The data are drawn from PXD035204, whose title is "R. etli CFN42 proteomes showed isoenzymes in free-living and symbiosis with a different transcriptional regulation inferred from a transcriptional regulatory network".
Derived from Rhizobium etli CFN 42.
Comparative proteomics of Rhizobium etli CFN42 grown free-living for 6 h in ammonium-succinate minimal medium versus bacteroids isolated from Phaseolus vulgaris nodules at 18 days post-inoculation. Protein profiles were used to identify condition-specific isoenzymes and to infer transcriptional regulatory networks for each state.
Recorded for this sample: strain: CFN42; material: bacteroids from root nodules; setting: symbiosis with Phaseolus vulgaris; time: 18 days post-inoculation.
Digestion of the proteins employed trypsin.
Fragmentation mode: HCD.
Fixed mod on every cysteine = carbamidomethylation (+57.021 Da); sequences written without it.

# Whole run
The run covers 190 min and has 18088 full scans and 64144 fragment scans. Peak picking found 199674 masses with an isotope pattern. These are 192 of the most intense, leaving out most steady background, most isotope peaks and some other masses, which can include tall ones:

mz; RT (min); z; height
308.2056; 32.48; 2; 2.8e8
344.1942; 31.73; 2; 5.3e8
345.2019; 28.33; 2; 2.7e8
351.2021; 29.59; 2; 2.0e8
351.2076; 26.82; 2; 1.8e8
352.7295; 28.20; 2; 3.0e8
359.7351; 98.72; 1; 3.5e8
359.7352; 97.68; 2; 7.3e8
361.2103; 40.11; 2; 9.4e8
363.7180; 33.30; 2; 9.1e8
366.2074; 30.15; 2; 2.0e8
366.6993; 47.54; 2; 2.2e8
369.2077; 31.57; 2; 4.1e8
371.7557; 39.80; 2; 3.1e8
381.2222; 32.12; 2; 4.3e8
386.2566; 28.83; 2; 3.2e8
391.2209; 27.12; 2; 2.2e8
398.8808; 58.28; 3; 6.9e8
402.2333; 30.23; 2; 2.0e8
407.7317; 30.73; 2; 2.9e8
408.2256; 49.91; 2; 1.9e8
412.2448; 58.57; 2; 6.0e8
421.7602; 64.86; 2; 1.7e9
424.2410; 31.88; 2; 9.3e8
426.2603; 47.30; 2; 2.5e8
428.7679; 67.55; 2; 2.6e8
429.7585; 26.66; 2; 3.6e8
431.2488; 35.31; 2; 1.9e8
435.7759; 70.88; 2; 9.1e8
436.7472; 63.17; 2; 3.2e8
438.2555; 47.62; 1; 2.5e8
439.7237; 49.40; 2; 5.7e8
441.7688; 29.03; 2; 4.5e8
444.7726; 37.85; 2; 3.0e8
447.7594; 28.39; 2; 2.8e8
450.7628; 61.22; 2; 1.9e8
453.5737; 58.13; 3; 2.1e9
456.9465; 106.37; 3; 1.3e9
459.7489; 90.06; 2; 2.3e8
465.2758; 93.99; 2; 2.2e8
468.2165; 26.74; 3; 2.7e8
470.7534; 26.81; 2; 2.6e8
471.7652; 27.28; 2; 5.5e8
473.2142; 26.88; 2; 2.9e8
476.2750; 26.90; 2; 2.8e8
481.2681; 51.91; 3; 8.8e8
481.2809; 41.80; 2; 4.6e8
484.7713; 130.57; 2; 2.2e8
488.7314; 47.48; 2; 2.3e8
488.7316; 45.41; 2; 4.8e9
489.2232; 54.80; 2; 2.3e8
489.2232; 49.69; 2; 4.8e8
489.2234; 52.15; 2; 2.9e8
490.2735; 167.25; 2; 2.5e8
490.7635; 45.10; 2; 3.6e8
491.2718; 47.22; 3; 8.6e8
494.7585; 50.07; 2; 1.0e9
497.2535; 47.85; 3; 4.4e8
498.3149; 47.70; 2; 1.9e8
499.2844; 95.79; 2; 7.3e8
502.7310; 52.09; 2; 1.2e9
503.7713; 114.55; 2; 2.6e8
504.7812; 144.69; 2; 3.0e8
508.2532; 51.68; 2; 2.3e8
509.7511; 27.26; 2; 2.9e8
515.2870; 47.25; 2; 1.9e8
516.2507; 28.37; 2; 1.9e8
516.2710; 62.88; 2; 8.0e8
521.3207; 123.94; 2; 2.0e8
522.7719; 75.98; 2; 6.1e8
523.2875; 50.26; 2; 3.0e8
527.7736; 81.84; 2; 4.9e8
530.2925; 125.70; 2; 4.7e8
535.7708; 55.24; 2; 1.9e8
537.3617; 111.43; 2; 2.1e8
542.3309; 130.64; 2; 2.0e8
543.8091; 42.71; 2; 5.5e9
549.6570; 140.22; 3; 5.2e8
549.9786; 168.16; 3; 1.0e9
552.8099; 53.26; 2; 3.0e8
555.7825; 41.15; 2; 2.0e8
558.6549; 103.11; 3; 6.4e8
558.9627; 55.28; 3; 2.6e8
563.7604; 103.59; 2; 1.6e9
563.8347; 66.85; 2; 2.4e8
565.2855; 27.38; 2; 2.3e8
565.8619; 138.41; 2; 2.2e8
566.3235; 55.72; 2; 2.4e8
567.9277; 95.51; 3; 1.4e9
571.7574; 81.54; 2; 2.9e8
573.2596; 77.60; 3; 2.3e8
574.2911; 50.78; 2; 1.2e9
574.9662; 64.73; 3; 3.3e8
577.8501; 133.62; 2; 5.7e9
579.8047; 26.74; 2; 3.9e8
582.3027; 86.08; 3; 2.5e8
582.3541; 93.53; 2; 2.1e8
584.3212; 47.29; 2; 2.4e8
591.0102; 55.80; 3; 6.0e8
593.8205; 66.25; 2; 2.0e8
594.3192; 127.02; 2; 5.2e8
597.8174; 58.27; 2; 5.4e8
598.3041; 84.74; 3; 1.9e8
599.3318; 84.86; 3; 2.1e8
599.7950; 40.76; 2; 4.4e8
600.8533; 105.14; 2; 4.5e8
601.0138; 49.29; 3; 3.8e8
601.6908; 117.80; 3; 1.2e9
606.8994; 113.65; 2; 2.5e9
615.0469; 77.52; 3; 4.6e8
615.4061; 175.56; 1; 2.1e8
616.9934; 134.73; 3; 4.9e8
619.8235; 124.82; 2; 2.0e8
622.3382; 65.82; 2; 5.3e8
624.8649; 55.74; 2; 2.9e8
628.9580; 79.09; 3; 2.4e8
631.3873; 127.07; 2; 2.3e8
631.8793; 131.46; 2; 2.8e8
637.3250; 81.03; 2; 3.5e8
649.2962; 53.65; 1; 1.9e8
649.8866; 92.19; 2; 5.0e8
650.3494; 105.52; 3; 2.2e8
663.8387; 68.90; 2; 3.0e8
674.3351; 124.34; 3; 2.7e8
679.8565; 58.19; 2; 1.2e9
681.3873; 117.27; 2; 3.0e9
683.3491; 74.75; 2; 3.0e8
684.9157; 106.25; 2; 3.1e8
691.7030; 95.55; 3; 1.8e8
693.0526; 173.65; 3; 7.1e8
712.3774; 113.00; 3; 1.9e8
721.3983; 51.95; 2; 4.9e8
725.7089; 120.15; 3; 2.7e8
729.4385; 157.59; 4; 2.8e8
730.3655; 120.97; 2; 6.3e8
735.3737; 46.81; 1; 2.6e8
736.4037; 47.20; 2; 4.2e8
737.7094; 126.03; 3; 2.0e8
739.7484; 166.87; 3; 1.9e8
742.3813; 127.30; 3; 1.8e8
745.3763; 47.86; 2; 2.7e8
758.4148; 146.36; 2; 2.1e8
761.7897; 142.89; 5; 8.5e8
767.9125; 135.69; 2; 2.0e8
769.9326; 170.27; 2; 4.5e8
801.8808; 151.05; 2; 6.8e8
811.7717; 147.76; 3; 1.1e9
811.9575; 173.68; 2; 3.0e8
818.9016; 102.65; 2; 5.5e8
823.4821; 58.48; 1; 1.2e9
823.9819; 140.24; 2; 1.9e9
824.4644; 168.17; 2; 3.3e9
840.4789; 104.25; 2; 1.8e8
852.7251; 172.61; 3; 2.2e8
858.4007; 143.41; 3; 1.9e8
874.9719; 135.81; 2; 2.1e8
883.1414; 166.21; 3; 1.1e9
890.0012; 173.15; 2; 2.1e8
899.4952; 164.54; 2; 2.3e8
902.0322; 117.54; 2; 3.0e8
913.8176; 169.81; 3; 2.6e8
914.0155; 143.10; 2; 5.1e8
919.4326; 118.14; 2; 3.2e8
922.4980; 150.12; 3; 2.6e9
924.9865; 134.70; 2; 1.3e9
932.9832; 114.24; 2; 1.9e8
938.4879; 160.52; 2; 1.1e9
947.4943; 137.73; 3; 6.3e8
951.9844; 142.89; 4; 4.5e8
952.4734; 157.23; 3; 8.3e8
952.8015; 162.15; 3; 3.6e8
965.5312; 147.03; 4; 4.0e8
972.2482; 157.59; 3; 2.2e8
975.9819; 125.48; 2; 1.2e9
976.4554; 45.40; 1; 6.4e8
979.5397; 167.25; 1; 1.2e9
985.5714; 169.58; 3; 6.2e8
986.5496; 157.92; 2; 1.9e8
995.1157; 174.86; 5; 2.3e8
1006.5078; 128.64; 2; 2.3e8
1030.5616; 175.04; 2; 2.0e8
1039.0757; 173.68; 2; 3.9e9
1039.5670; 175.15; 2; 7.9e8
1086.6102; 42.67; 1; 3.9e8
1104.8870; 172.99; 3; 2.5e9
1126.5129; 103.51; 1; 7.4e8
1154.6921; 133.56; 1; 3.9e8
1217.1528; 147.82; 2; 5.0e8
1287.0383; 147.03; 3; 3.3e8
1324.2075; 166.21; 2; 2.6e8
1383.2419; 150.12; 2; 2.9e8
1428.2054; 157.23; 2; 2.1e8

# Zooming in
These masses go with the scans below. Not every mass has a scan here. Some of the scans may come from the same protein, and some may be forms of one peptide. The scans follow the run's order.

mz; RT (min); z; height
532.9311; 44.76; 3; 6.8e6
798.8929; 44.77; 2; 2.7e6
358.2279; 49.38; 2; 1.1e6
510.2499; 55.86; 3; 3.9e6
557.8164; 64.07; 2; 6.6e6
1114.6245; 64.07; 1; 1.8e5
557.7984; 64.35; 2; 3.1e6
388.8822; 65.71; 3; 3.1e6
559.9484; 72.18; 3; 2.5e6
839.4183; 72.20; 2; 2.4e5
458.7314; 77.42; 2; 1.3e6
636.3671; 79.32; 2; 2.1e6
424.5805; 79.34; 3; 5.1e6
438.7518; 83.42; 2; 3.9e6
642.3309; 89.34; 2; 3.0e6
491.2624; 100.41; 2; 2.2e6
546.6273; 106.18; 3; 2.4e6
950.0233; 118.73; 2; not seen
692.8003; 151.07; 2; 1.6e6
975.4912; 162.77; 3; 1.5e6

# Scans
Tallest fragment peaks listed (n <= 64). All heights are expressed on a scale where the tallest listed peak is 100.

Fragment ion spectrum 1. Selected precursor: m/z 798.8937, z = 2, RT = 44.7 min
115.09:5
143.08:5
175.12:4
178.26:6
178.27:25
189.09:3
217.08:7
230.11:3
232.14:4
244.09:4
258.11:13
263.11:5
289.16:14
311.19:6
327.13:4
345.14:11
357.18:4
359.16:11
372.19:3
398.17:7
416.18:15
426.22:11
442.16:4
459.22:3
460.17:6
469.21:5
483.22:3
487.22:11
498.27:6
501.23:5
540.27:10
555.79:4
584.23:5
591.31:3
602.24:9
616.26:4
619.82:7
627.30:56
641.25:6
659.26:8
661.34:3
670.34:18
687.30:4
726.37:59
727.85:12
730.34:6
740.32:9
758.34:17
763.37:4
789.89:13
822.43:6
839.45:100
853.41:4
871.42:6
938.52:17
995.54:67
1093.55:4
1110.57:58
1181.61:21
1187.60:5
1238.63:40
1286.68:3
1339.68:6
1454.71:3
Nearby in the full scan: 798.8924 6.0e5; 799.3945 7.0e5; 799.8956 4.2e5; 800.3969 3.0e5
Peak annotations: 175.12 y1 +R | 232.14 y2 +G | 289.16 y3 +G | 426.22 y4 +H | 540.27 y5 +N | 627.30 y6 +S | 726.37 y7 +V | 839.45 y8 +I | 938.52 y9 +V | 995.54 y10 +G | 498.27 y10++ | 1110.57 y11 +D | 555.79 y11++ | 1181.61 y12 +A | 591.31 y12++ | 1238.63 y13 +G | 619.82 y13++ | 1339.68 y14 +T | 670.34 y14++ | 1454.71 y15 +D | 727.85 y15++ | 763.37 y16++ +A | 143.08 b2 +AA | 258.11 b3 +D | 359.16 b4 +T | 416.18 b5 +G | 487.22 b6 +A | 602.24 b7 +D | 659.26 b8 +G | 758.34 b9 +V | 871.42 b10 +I | 822.43 y8-NH3 | 1093.55 y11-NH3 | 661.34 y14-H2O++ | 398.17 b5-H2O | 469.21 b6-H2O | 584.23 b7-H2O | 641.25 b8-H2O | 740.32 b9-H2O | 853.41 b10-H2O | 115.09 a2 | 230.11 a3 | 459.22 a6 | 730.34 a9 | 789.89 precursor-H2O++ | 189.09 DT-CO internal | 217.08 DT internal | 244.09 GAD internal | 345.14 ADTG internal
Sequence: AADTGADGVIVSNHGGR
Est. probability: 0.99
Other contenders: none close
Source protein: L-lactate dehydrogenase (Cytochrome) protein (lldD2, Q2K947)

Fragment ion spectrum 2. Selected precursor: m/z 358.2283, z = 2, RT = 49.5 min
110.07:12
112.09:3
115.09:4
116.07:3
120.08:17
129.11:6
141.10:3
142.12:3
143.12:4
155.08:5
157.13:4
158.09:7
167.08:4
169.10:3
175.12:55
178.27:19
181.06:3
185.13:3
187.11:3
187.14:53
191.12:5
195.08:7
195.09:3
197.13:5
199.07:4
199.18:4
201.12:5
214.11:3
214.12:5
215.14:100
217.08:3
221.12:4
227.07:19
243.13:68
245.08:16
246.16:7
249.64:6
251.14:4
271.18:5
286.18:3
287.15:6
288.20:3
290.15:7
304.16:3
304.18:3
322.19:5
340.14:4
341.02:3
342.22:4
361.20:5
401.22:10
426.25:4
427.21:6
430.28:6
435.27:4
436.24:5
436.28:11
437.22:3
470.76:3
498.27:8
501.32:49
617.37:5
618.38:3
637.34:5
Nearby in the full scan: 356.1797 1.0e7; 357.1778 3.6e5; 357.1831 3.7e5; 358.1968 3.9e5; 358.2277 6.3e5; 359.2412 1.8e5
Peak annotations: -
Sequence: not identified

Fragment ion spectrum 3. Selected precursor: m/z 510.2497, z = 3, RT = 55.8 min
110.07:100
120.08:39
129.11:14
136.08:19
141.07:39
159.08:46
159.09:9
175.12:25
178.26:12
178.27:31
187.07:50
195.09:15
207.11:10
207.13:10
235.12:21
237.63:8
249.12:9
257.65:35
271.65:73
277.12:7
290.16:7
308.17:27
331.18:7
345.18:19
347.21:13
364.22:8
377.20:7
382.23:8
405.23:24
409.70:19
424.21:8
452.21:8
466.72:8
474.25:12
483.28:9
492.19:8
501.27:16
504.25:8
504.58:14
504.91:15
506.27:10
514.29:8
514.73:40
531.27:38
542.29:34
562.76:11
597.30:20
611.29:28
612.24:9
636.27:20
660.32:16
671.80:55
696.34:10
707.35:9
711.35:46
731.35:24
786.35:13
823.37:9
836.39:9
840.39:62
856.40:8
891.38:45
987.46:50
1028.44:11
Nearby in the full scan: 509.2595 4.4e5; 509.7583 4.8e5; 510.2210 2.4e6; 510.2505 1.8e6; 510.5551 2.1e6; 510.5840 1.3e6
Peak annotations: 175.12 y1 +R | 347.21 y3 +AT | 597.30 y5 +SY | 711.35 y6 +N | 840.39 y7 +E | 987.46 y8 +F | 562.76 y9++ +H | 611.29 y10++ +P | 696.34 y12++ +GI | 195.09 b2 +HG | 308.17 b3 +I | 405.23 b4 +P | 542.29 b5 +H | 271.65 b5++ | 345.18 b6++ +F | 409.70 b7++ +E | 466.72 b8++ +N | 290.16 b3-H2O | 514.29 a5 | 504.25 precursor-H2O+++ | 504.58 precursor-NH3+++ | 207.13 PH-CO internal | 235.12 PH internal | 249.12 FE-CO internal | 277.12 FE internal | 110.07 immonium H | 120.08 immonium F | 136.08 immonium Y | 504.91 precursor-NH3+++ isotope
Sequence: HGIPHFENSYATR
Est. probability: 0.99
Other contenders: none close
Source protein: L-lactate dehydrogenase (Cytochrome) protein (lldD2, Q2K947)
Probably mixed in: GEAGWHCAEGPMAR (3+), giving 187.07 b2 | 377.20 y3 | 474.25 y4 | 531.27 y5 | 660.32 y6 | 731.35 y7 | 891.38 y8 | 1028.44 y9

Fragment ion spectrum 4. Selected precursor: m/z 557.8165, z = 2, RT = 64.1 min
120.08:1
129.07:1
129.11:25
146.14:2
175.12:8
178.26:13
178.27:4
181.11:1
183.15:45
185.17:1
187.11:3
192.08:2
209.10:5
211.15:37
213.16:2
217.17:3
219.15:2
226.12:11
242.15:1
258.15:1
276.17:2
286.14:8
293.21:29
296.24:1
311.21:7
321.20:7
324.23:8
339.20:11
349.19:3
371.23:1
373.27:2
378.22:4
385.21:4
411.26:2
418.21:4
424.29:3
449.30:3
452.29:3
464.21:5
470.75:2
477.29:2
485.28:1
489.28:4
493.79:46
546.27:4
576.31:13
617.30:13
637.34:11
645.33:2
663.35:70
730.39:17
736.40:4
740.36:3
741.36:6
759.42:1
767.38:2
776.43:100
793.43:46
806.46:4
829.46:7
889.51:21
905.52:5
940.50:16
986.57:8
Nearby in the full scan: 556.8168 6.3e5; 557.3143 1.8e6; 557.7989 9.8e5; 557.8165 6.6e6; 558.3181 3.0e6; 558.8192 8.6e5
Peak annotations: 175.12 y1 +R | 276.17 y2 +T | 489.28 y4 +NV | 576.31 y5 +S | 663.35 y6 +S | 776.43 y7 +I | 889.51 y8 +I | 986.57 y9 +P | 493.79 y9++ | 129.07 b2 +GA | 226.12 b3 +P | 339.20 b4 +I | 452.29 b5 +I | 645.33 y6-H2O | 311.21 a4 | 424.29 a5 | 183.15 PI-CO internal | 211.15 PI internal | 324.23 PII internal | 411.26 PIIS internal
Sequence: GAPIISSNVTR
Est. probability: 0.99
Other contenders: none close
Source protein: L-lactate dehydrogenase (Cytochrome) protein (lldD2, Q2K947)
Probably mixed in: GDIVLAQGADR (2+), giving 286.14 b3 | 385.21 b4 | 418.21 y4 | 546.27 y5 | 617.30 y6 | 730.39 y7 | 829.46 y8

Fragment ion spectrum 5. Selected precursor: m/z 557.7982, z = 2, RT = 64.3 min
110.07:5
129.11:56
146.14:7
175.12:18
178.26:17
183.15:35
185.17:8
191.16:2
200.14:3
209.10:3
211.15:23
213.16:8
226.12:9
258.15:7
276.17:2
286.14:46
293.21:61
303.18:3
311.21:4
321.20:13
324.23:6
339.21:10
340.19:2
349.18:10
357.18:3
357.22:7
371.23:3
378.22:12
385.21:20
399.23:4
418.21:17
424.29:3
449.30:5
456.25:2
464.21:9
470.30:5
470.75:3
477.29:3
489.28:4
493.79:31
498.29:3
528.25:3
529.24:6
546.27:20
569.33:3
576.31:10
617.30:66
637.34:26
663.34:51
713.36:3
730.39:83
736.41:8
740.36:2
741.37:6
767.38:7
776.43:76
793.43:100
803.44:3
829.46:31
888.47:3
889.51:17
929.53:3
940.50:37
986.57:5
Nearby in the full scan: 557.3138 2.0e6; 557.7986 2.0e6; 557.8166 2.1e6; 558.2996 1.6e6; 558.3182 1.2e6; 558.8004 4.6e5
Peak annotations: 175.12 y1 +R | 418.21 y4 +GAD | 546.27 y5 +Q | 617.30 y6 +A | 730.39 y7 +L | 829.46 y8 +V | 286.14 b3 +GDI | 385.21 b4 +V | 498.29 b5 +L | 569.33 b6 +A | 528.25 y5-H2O | 529.24 y5-NH3 | 713.36 y7-NH3 | 736.41 b8-H2O | 258.15 a3 | 357.22 a4 | 470.30 a5
Sequence: GDIVLAQGADR
Est. probability: 0.99
Other contenders: none close
Source protein: L-lactate dehydrogenase (Cytochrome) protein (lldD2, Q2K947)
Probably mixed in: GAPIISSNVTR (2+), giving 226.12 b3 | 276.17 y2 | 339.21 b4 | 489.28 y4 | 576.31 y5 | 663.34 y6 | 776.43 y7 | 889.51 y8 | 986.57 y9

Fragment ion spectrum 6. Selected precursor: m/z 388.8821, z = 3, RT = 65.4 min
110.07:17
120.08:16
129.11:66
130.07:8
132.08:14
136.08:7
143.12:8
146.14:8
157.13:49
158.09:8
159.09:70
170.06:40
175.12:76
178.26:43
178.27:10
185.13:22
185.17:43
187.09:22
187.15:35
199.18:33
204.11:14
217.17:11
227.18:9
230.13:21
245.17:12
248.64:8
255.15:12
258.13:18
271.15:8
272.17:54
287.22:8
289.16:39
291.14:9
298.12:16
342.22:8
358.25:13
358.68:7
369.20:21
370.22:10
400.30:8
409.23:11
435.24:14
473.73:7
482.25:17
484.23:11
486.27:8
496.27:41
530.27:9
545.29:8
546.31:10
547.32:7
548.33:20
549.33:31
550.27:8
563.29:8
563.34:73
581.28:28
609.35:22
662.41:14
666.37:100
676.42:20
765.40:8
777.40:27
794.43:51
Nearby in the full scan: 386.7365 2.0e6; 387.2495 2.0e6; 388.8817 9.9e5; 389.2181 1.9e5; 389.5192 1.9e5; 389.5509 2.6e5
Peak annotations: 175.12 y1 +R | 272.17 y2 +P | 409.23 y3 +H | 496.27 y4 +S | 248.64 y4++ | 609.35 y5 +I | 666.37 y6 +G | 794.43 y7 +Q | 185.13 b2 +LA | 158.09 y1-NH3 | 255.15 y2-NH3 | 777.40 y7-NH3 | 482.25 b4-NH3 | 157.13 a2 | 230.13 AW-CO internal | 258.13 AW internal | 110.07 immonium H | 159.09 immonium W
Sequence: LAWQGISHPR
Est. probability: 0.99
Other contenders: none close
Source protein: L-lactate dehydrogenase (Cytochrome) protein (lldD2, Q2K947)

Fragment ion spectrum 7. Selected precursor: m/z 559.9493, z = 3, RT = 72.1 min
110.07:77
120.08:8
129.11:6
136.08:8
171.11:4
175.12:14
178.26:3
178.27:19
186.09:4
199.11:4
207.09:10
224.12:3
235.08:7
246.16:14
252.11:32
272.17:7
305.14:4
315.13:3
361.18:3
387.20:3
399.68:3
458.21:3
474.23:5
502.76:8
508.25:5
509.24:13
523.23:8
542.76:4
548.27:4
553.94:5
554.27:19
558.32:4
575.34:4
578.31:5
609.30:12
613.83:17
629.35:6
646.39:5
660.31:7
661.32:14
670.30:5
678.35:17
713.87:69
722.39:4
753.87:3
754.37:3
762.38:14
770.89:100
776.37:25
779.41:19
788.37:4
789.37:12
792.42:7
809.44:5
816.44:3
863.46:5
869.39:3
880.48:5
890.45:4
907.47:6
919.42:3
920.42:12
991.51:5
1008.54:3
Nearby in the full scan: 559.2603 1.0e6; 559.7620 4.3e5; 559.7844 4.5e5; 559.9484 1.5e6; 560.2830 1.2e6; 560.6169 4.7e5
Peak annotations: 175.12 y1 +R | 272.17 y2 +P | 575.34 y4 +FR | 646.39 y5 +A | 809.44 y6 +Y | 880.48 y7 +A | 1008.54 y8 +Q | 578.31 y9++ +F | 613.83 y10++ +A | 678.35 y11++ +E | 713.87 y12++ +A | 770.89 y13++ +N | 252.11 b2 +HN | 523.23 b5 +AEA | 670.30 b6 +F | 399.68 b7++ +Q | 869.39 b8 +A | 558.32 y4-NH3 | 629.35 y5-NH3 | 792.42 y6-NH3 | 863.46 y7-NH3 | 991.51 y8-NH3 | 762.38 y13-NH3++ | 235.08 b2-NH3 | 305.14 b3-H2O | 224.12 a2 | 553.94 precursor-H2O+++ | 554.27 precursor-NH3+++ | 186.09 NA internal | 315.13 NAE internal | 110.07 immonium H | 120.08 immonium F | 136.08 immonium Y
Sequence: HNAEAFQAYAFRPR
Est. probability: 0.99
Other contenders: none close
Source protein: L-lactate dehydrogenase (Cytochrome) protein (lldD2, Q2K947)
Probably mixed in: TPMQWSPDR (2+), giving 199.11 b2 | 387.20 y3 | 458.21 b4 | 474.23 y4 | 660.31 y5 | 788.37 y6 | 919.42 y7

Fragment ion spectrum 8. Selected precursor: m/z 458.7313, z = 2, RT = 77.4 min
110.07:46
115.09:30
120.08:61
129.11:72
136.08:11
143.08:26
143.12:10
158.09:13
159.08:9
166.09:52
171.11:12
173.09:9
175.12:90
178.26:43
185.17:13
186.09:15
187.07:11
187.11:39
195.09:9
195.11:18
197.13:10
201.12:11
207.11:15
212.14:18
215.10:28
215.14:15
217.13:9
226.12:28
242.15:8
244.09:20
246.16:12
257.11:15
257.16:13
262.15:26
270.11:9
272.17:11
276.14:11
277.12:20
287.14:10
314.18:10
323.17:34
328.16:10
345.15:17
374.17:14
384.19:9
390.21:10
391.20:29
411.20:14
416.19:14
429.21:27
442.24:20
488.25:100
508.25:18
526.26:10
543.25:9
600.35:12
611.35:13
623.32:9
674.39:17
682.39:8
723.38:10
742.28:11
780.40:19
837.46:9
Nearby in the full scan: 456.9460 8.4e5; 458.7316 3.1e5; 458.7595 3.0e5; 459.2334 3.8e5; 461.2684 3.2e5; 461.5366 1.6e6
Peak annotations: 166.09 y1 +F | 391.20 y3 +PQ | 488.25 y4 +P | 143.08 b2 +AA | 328.16 b4 +GQ | 429.21 b5 +T | 526.26 b6 +P | 623.32 b7 +P | 276.14 y2-H2O | 277.12 y2-NH3 | 374.17 y3-NH3 | 411.20 b5-H2O | 508.25 b6-H2O | 115.09 a2 | 287.14 GQT internal | 323.17 PPQ internal | 384.19 GQTP internal | 120.08 immonium F
Sequence: AAGQTPPQF
Est. probability: 0.99
Other contenders: none close
Source protein: Bifunctional protein FolD 1 (folD1, Q2KCC6)

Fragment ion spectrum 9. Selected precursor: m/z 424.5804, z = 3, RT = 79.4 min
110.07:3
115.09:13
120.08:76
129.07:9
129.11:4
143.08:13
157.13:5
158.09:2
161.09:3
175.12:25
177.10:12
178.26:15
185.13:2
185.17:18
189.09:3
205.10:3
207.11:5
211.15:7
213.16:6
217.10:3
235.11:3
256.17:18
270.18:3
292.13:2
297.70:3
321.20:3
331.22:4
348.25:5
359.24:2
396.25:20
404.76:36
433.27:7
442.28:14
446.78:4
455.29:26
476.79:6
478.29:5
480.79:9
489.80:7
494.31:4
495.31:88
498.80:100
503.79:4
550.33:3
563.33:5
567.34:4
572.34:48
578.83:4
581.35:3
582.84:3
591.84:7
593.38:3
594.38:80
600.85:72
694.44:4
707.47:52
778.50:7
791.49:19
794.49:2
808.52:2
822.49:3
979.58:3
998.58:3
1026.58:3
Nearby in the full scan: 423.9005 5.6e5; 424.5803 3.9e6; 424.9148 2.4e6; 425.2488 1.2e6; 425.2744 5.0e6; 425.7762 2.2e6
Peak annotations: 175.12 y1 +R | 442.28 y4 +PGL | 808.52 y7 +PLR | 404.76 y7++ | 455.29 y8++ +T | 498.80 y9++ +S | 572.34 y10++ +F | 600.85 y11++ +G | 129.07 b2 +AG | 158.09 y1-NH3 | 581.35 y5-NH3 | 694.44 y6-NH3 | 791.49 y7-NH3 | 396.25 y7-NH3++ | 446.78 y8-NH3++ | 979.58 y9-NH3 | 489.80 y9-H2O++ | 563.33 y10-H2O++ | 591.84 y11-H2O++ | 161.09 ST-CO internal | 177.10 GF-CO internal | 189.09 ST internal | 205.10 GF internal | 207.11 FS-CO internal | 211.15 PL internal | 217.10 FS-H2O internal | 235.11 FS internal | 292.13 GFS internal | 120.08 immonium F
Sequence: AGFSTPLRPGLR
Est. probability: 0.99
Other contenders: none close
Source protein: L-lactate dehydrogenase (Cytochrome) protein (lldD2, Q2K947)

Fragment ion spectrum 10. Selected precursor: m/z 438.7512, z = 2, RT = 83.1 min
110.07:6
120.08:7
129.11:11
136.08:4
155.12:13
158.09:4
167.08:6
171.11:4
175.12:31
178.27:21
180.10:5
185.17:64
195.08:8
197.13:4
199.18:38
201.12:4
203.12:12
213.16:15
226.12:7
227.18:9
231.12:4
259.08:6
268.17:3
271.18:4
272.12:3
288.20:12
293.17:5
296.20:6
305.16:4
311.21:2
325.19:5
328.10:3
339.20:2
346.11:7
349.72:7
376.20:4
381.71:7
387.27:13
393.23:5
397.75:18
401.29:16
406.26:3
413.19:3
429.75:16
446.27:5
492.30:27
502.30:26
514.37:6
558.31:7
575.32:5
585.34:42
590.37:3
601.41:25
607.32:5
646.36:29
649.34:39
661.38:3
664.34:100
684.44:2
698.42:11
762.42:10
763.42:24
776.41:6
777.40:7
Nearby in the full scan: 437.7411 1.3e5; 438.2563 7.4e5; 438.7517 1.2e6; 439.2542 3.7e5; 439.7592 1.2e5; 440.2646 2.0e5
Peak annotations: 175.12 y1 +R | 393.23 y3 +AF | 492.30 y4 +V | 607.32 y5 +D | 664.34 y6 +G | 763.42 y7 +V | 213.16 b2 +LV | 158.09 y1-NH3 | 305.16 y2-NH3 | 376.20 y3-NH3 | 185.17 a2 | 429.75 precursor-H2O++ | 272.12 VGD internal | 120.08 immonium F
Sequence: LVGDVAFR
Est. probability: 0.98
Other contenders: none close
Source protein: Bifunctional protein FolD 1 (folD1, Q2KCC6) (or a close relative)
Probably mixed in: LLM[+15.9949]DVIR (2+), giving 227.18 b2 | 288.20 y2 | 387.27 y3 | 502.30 y4 | 649.34 y5 | 762.42 y6

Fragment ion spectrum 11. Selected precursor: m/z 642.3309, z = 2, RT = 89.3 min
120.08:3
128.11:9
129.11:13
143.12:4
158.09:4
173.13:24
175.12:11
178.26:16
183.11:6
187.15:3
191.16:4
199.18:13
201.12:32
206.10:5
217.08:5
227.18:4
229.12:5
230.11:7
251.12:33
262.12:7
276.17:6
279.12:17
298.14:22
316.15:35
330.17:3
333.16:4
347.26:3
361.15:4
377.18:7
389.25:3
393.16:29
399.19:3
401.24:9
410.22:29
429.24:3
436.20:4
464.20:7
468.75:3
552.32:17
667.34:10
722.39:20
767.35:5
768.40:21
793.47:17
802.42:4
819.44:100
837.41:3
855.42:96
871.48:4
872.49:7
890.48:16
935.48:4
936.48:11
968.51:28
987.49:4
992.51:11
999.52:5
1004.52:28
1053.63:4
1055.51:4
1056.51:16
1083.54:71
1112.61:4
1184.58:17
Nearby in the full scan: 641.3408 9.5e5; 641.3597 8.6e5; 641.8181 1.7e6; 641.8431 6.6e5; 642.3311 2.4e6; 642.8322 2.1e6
Peak annotations: 175.12 y1 +R | 276.17 y2 +T | 389.25 y3 +I | 552.32 y4 +Y | 667.34 y5 +D | 768.40 y6 +T | 855.42 y7 +S | 968.51 y8 +I | 1083.54 y9 +D | 1184.58 y10 +T | 201.12 b2 +VT | 316.15 b3 +D | 429.24 b4 +I | 158.09 y1-NH3 | 837.41 y7-H2O | 183.11 b2-H2O | 298.14 b3-H2O | 173.13 a2 | 401.24 a4 | 217.08 TD internal | 229.12 DI internal | 330.17 TDI internal
Sequence: VTDISTDYITR
Est. probability: 0.99
Other contenders: none close
Source protein: L-lactate dehydrogenase (Cytochrome) protein (lldD2, Q2K947)

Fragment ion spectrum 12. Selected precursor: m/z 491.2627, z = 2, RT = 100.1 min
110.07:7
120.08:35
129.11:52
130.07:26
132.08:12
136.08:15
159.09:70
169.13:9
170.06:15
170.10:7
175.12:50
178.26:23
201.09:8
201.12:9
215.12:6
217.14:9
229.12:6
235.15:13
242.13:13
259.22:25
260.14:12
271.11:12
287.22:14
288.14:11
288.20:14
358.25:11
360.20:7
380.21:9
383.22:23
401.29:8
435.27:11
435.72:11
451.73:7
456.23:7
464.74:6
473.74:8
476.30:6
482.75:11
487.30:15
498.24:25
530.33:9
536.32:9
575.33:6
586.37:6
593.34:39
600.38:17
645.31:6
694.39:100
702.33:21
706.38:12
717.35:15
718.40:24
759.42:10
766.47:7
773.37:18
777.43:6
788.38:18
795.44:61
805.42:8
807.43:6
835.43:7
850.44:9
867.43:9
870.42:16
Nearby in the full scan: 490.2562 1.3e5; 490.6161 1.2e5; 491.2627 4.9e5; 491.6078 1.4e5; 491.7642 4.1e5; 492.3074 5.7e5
Peak annotations: 175.12 y1 +R | 288.20 y2 +L | 435.27 y3 +F | 536.32 y4 +T | 593.34 y5 +G | 694.39 y6 +T | 795.44 y7 +T | 288.14 b2 +WT | 575.33 y5-H2O | 777.43 y7-H2O | 260.14 a2 | 482.75 precursor-NH3++ | 120.08 immonium F | 159.09 immonium W
Sequence: WTTGTFLR
Est. probability: 0.99
Other contenders: none close
Source protein: L-lactate dehydrogenase (Cytochrome) protein (lldD2, Q2K947)

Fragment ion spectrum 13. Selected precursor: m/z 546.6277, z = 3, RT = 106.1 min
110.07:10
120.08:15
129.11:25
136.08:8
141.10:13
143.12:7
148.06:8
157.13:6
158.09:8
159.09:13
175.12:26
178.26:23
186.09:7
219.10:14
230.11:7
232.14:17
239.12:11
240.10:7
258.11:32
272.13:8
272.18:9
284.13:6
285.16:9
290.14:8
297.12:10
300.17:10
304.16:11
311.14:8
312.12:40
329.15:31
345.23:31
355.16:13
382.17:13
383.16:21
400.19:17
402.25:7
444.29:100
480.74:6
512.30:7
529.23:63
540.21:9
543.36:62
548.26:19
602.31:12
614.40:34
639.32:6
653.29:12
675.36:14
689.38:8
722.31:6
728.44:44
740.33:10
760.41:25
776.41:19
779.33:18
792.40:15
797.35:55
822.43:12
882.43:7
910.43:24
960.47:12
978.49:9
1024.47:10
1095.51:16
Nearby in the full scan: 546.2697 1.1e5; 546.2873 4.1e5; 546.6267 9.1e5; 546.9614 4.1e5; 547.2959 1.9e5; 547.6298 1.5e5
Peak annotations: 175.12 y1 +R | 232.14 y2 +G | 345.23 y3 +I | 444.29 y4 +V | 543.36 y5 +V | 614.40 y6 +A | 728.44 y7 +N | 239.12 b2 +TH | 540.21 b5 +GED | 653.29 b6 +L | 740.33 b7 +S | 797.35 b8 +G | 910.43 b9 +L | 1024.47 b10 +N | 1095.51 b11 +A | 548.26 b11++ | 158.09 y1-NH3 | 722.31 b7-H2O | 779.33 b8-H2O | 882.43 a9 | 186.09 NA internal | 285.16 GLN internal | 110.07 immonium H
Sequence: THGEDLSGLNAVVIGR
Est. probability: 0.99
Other contenders: none close
Source protein: Bifunctional protein FolD 1 (folD1, Q2KCC6) (or a close relative)

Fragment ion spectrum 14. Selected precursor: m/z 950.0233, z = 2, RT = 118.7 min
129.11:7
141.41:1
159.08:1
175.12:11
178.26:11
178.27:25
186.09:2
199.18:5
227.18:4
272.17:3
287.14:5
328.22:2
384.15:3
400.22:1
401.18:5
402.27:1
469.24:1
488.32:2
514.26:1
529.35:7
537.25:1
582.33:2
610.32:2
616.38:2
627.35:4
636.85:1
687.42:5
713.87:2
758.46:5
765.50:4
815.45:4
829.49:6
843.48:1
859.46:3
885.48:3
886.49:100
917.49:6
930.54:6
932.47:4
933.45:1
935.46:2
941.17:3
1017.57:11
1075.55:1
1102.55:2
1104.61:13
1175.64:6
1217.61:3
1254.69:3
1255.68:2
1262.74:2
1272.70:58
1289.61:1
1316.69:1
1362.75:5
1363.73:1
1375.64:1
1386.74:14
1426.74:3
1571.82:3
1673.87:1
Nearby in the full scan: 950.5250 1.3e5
Peak annotations: 175.12 y1 +R | 488.32 y4 +SLL | 616.38 y5 +Q | 687.42 y6 +A | 758.46 y7 +A | 829.49 y8 +A | 930.54 y9 +T | 1017.57 y10 +S | 1104.61 y11 +S | 1175.64 y12 +A | 1272.70 y13 +P | 636.85 y13++ | 1386.74 y14 +N | 1571.82 y16 +GQ | 227.18 b2 +LI | 328.22 b3 +T | 627.35 b6 +GQN | 1254.69 y13-H2O | 1255.68 y13-NH3 | 610.32 b6-NH3 | 199.18 a2 | 159.08 TG internal | 186.09 GQ internal | 287.14 TGQ internal | 400.22 ITGQ internal | 401.18 TGQN internal
Sequence: LITGQNPASSTAAAQSLLR
Est. probability: 0.99
Other contenders: none close
Source protein: Hypothetical conserved protein (RHE_PF00538, Q2JYA9)

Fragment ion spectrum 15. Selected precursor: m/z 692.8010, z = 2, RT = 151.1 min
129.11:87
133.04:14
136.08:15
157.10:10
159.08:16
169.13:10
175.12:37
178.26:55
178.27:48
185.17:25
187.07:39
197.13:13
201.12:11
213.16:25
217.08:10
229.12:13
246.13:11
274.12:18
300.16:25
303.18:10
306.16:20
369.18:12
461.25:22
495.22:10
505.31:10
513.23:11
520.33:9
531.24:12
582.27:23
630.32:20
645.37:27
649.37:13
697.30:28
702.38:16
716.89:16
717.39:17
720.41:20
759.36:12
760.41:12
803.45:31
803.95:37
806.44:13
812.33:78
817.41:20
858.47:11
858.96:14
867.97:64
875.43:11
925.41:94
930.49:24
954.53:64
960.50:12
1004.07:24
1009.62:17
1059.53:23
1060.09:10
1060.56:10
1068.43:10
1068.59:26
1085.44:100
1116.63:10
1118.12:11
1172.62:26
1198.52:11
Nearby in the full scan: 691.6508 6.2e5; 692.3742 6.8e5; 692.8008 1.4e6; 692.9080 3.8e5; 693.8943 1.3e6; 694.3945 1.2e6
Peak annotations: 175.12 y1 +R | 306.16 y2 +M | 582.27 y4 +FE | 697.30 y5 +D | 812.33 y6 +D | 925.41 y7 +L | 1085.44 y8 +C | 1198.52 y9 +L | 187.07 b2 +DA | 300.16 b3 +L | 1068.43 y8-NH3 | 159.08 a2 | 133.04 immonium C(cam)
Sequence: DALCLDDFEMR
Est. probability: 0.99
Other contenders: none close
Source protein: L-lactate dehydrogenase (Cytochrome) protein (lldD2, Q2K947)

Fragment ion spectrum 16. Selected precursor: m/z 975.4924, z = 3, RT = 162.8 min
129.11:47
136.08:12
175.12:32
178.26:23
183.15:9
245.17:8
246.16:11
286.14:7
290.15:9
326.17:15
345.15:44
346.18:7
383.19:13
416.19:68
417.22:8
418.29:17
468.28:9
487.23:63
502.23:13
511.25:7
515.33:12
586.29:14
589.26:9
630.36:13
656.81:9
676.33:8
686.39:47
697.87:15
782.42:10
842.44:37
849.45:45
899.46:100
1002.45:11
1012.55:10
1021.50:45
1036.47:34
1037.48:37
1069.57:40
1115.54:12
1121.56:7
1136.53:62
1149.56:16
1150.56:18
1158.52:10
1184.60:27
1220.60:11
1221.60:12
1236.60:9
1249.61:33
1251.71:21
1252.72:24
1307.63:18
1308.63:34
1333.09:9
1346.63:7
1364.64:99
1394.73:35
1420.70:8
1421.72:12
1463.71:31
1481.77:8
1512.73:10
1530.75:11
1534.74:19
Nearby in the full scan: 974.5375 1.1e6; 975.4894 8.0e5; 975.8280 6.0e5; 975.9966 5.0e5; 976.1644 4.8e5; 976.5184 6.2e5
Peak annotations: 175.12 y1 +R | 515.33 y4 +LNI | 630.36 y5 +D | 842.44 y7 +PD | 899.46 y8 +G | 1012.55 y9 +I | 1069.57 y10 +G | 1184.60 y11 +D | 1394.73 y13 +PL | 697.87 y13++ | 1481.77 y14 +S | 1002.45 b10 | 1115.54 b11 +L | 1530.75 b16 | 656.81 b14-H2O++ | 1512.73 b16-H2O | 286.14 LDG internal | 326.17 PLD internal | 383.19 PLDG internal | 136.08 immonium Y
Sequence: AGAM[+15.9949]NAAYHVLGGTLSPLDGIGPDDLNIR
Est. probability: 0.90
Other contenders: none close
Source protein: Recombination protein RecR (recR, Q2KDY8)

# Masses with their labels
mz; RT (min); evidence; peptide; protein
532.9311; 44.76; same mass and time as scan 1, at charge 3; AADTGADGVIVSNHGGR; lldD2
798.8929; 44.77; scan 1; AADTGADGVIVSNHGGR; lldD2
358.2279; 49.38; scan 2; unknown; -
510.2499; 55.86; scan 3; HGIPHFENSYATR; lldD2
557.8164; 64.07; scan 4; GAPIISSNVTR; lldD2
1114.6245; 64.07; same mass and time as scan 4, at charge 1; GAPIISSNVTR; lldD2
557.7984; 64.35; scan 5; GDIVLAQGADR; lldD2
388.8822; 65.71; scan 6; LAWQGISHPR; lldD2
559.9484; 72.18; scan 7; HNAEAFQAYAFRPR; lldD2
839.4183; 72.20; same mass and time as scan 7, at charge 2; HNAEAFQAYAFRPR; lldD2
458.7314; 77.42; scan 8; AAGQTPPQF; folD1
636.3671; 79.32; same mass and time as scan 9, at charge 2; AGFSTPLRPGLR; lldD2
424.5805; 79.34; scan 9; AGFSTPLRPGLR; lldD2
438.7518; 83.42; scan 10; LVGDVAFR; folD1 (or a close relative)
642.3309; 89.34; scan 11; VTDISTDYITR; lldD2
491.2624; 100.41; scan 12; WTTGTFLR; lldD2
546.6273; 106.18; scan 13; THGEDLSGLNAVVIGR; folD1 (or a close relative)
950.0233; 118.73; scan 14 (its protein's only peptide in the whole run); LITGQNPASSTAAAQSLLR; Hypothetical conserved protein (Q2JYA9) (rests on one peptide)
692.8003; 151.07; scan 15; DALCLDDFEMR; lldD2
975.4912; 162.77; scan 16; AGAM[+15.9949]NAAYHVLGGTLSPLDGIGPDDLNIR; recR

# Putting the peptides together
- Scans 1, 3, 4, 5, 6, 7, 9, 11, 12 and 15: 10 peptides of L-lactate dehydrogenase (Cytochrome) protein (lldD2, Q2K947). These scans cover residues 17-27, 52-65, 103-113, 184-213, 218-241, 279-295 and 384-394 of its 395 residues.
- Scans 8, 10 and 13: 3 peptides of Bifunctional protein FolD 1 (folD1, Q2KCC6). These scans cover residues 154-169, 249-256 and 291-299 of its 299 residues. 2 of the peptides could also come from a close relative.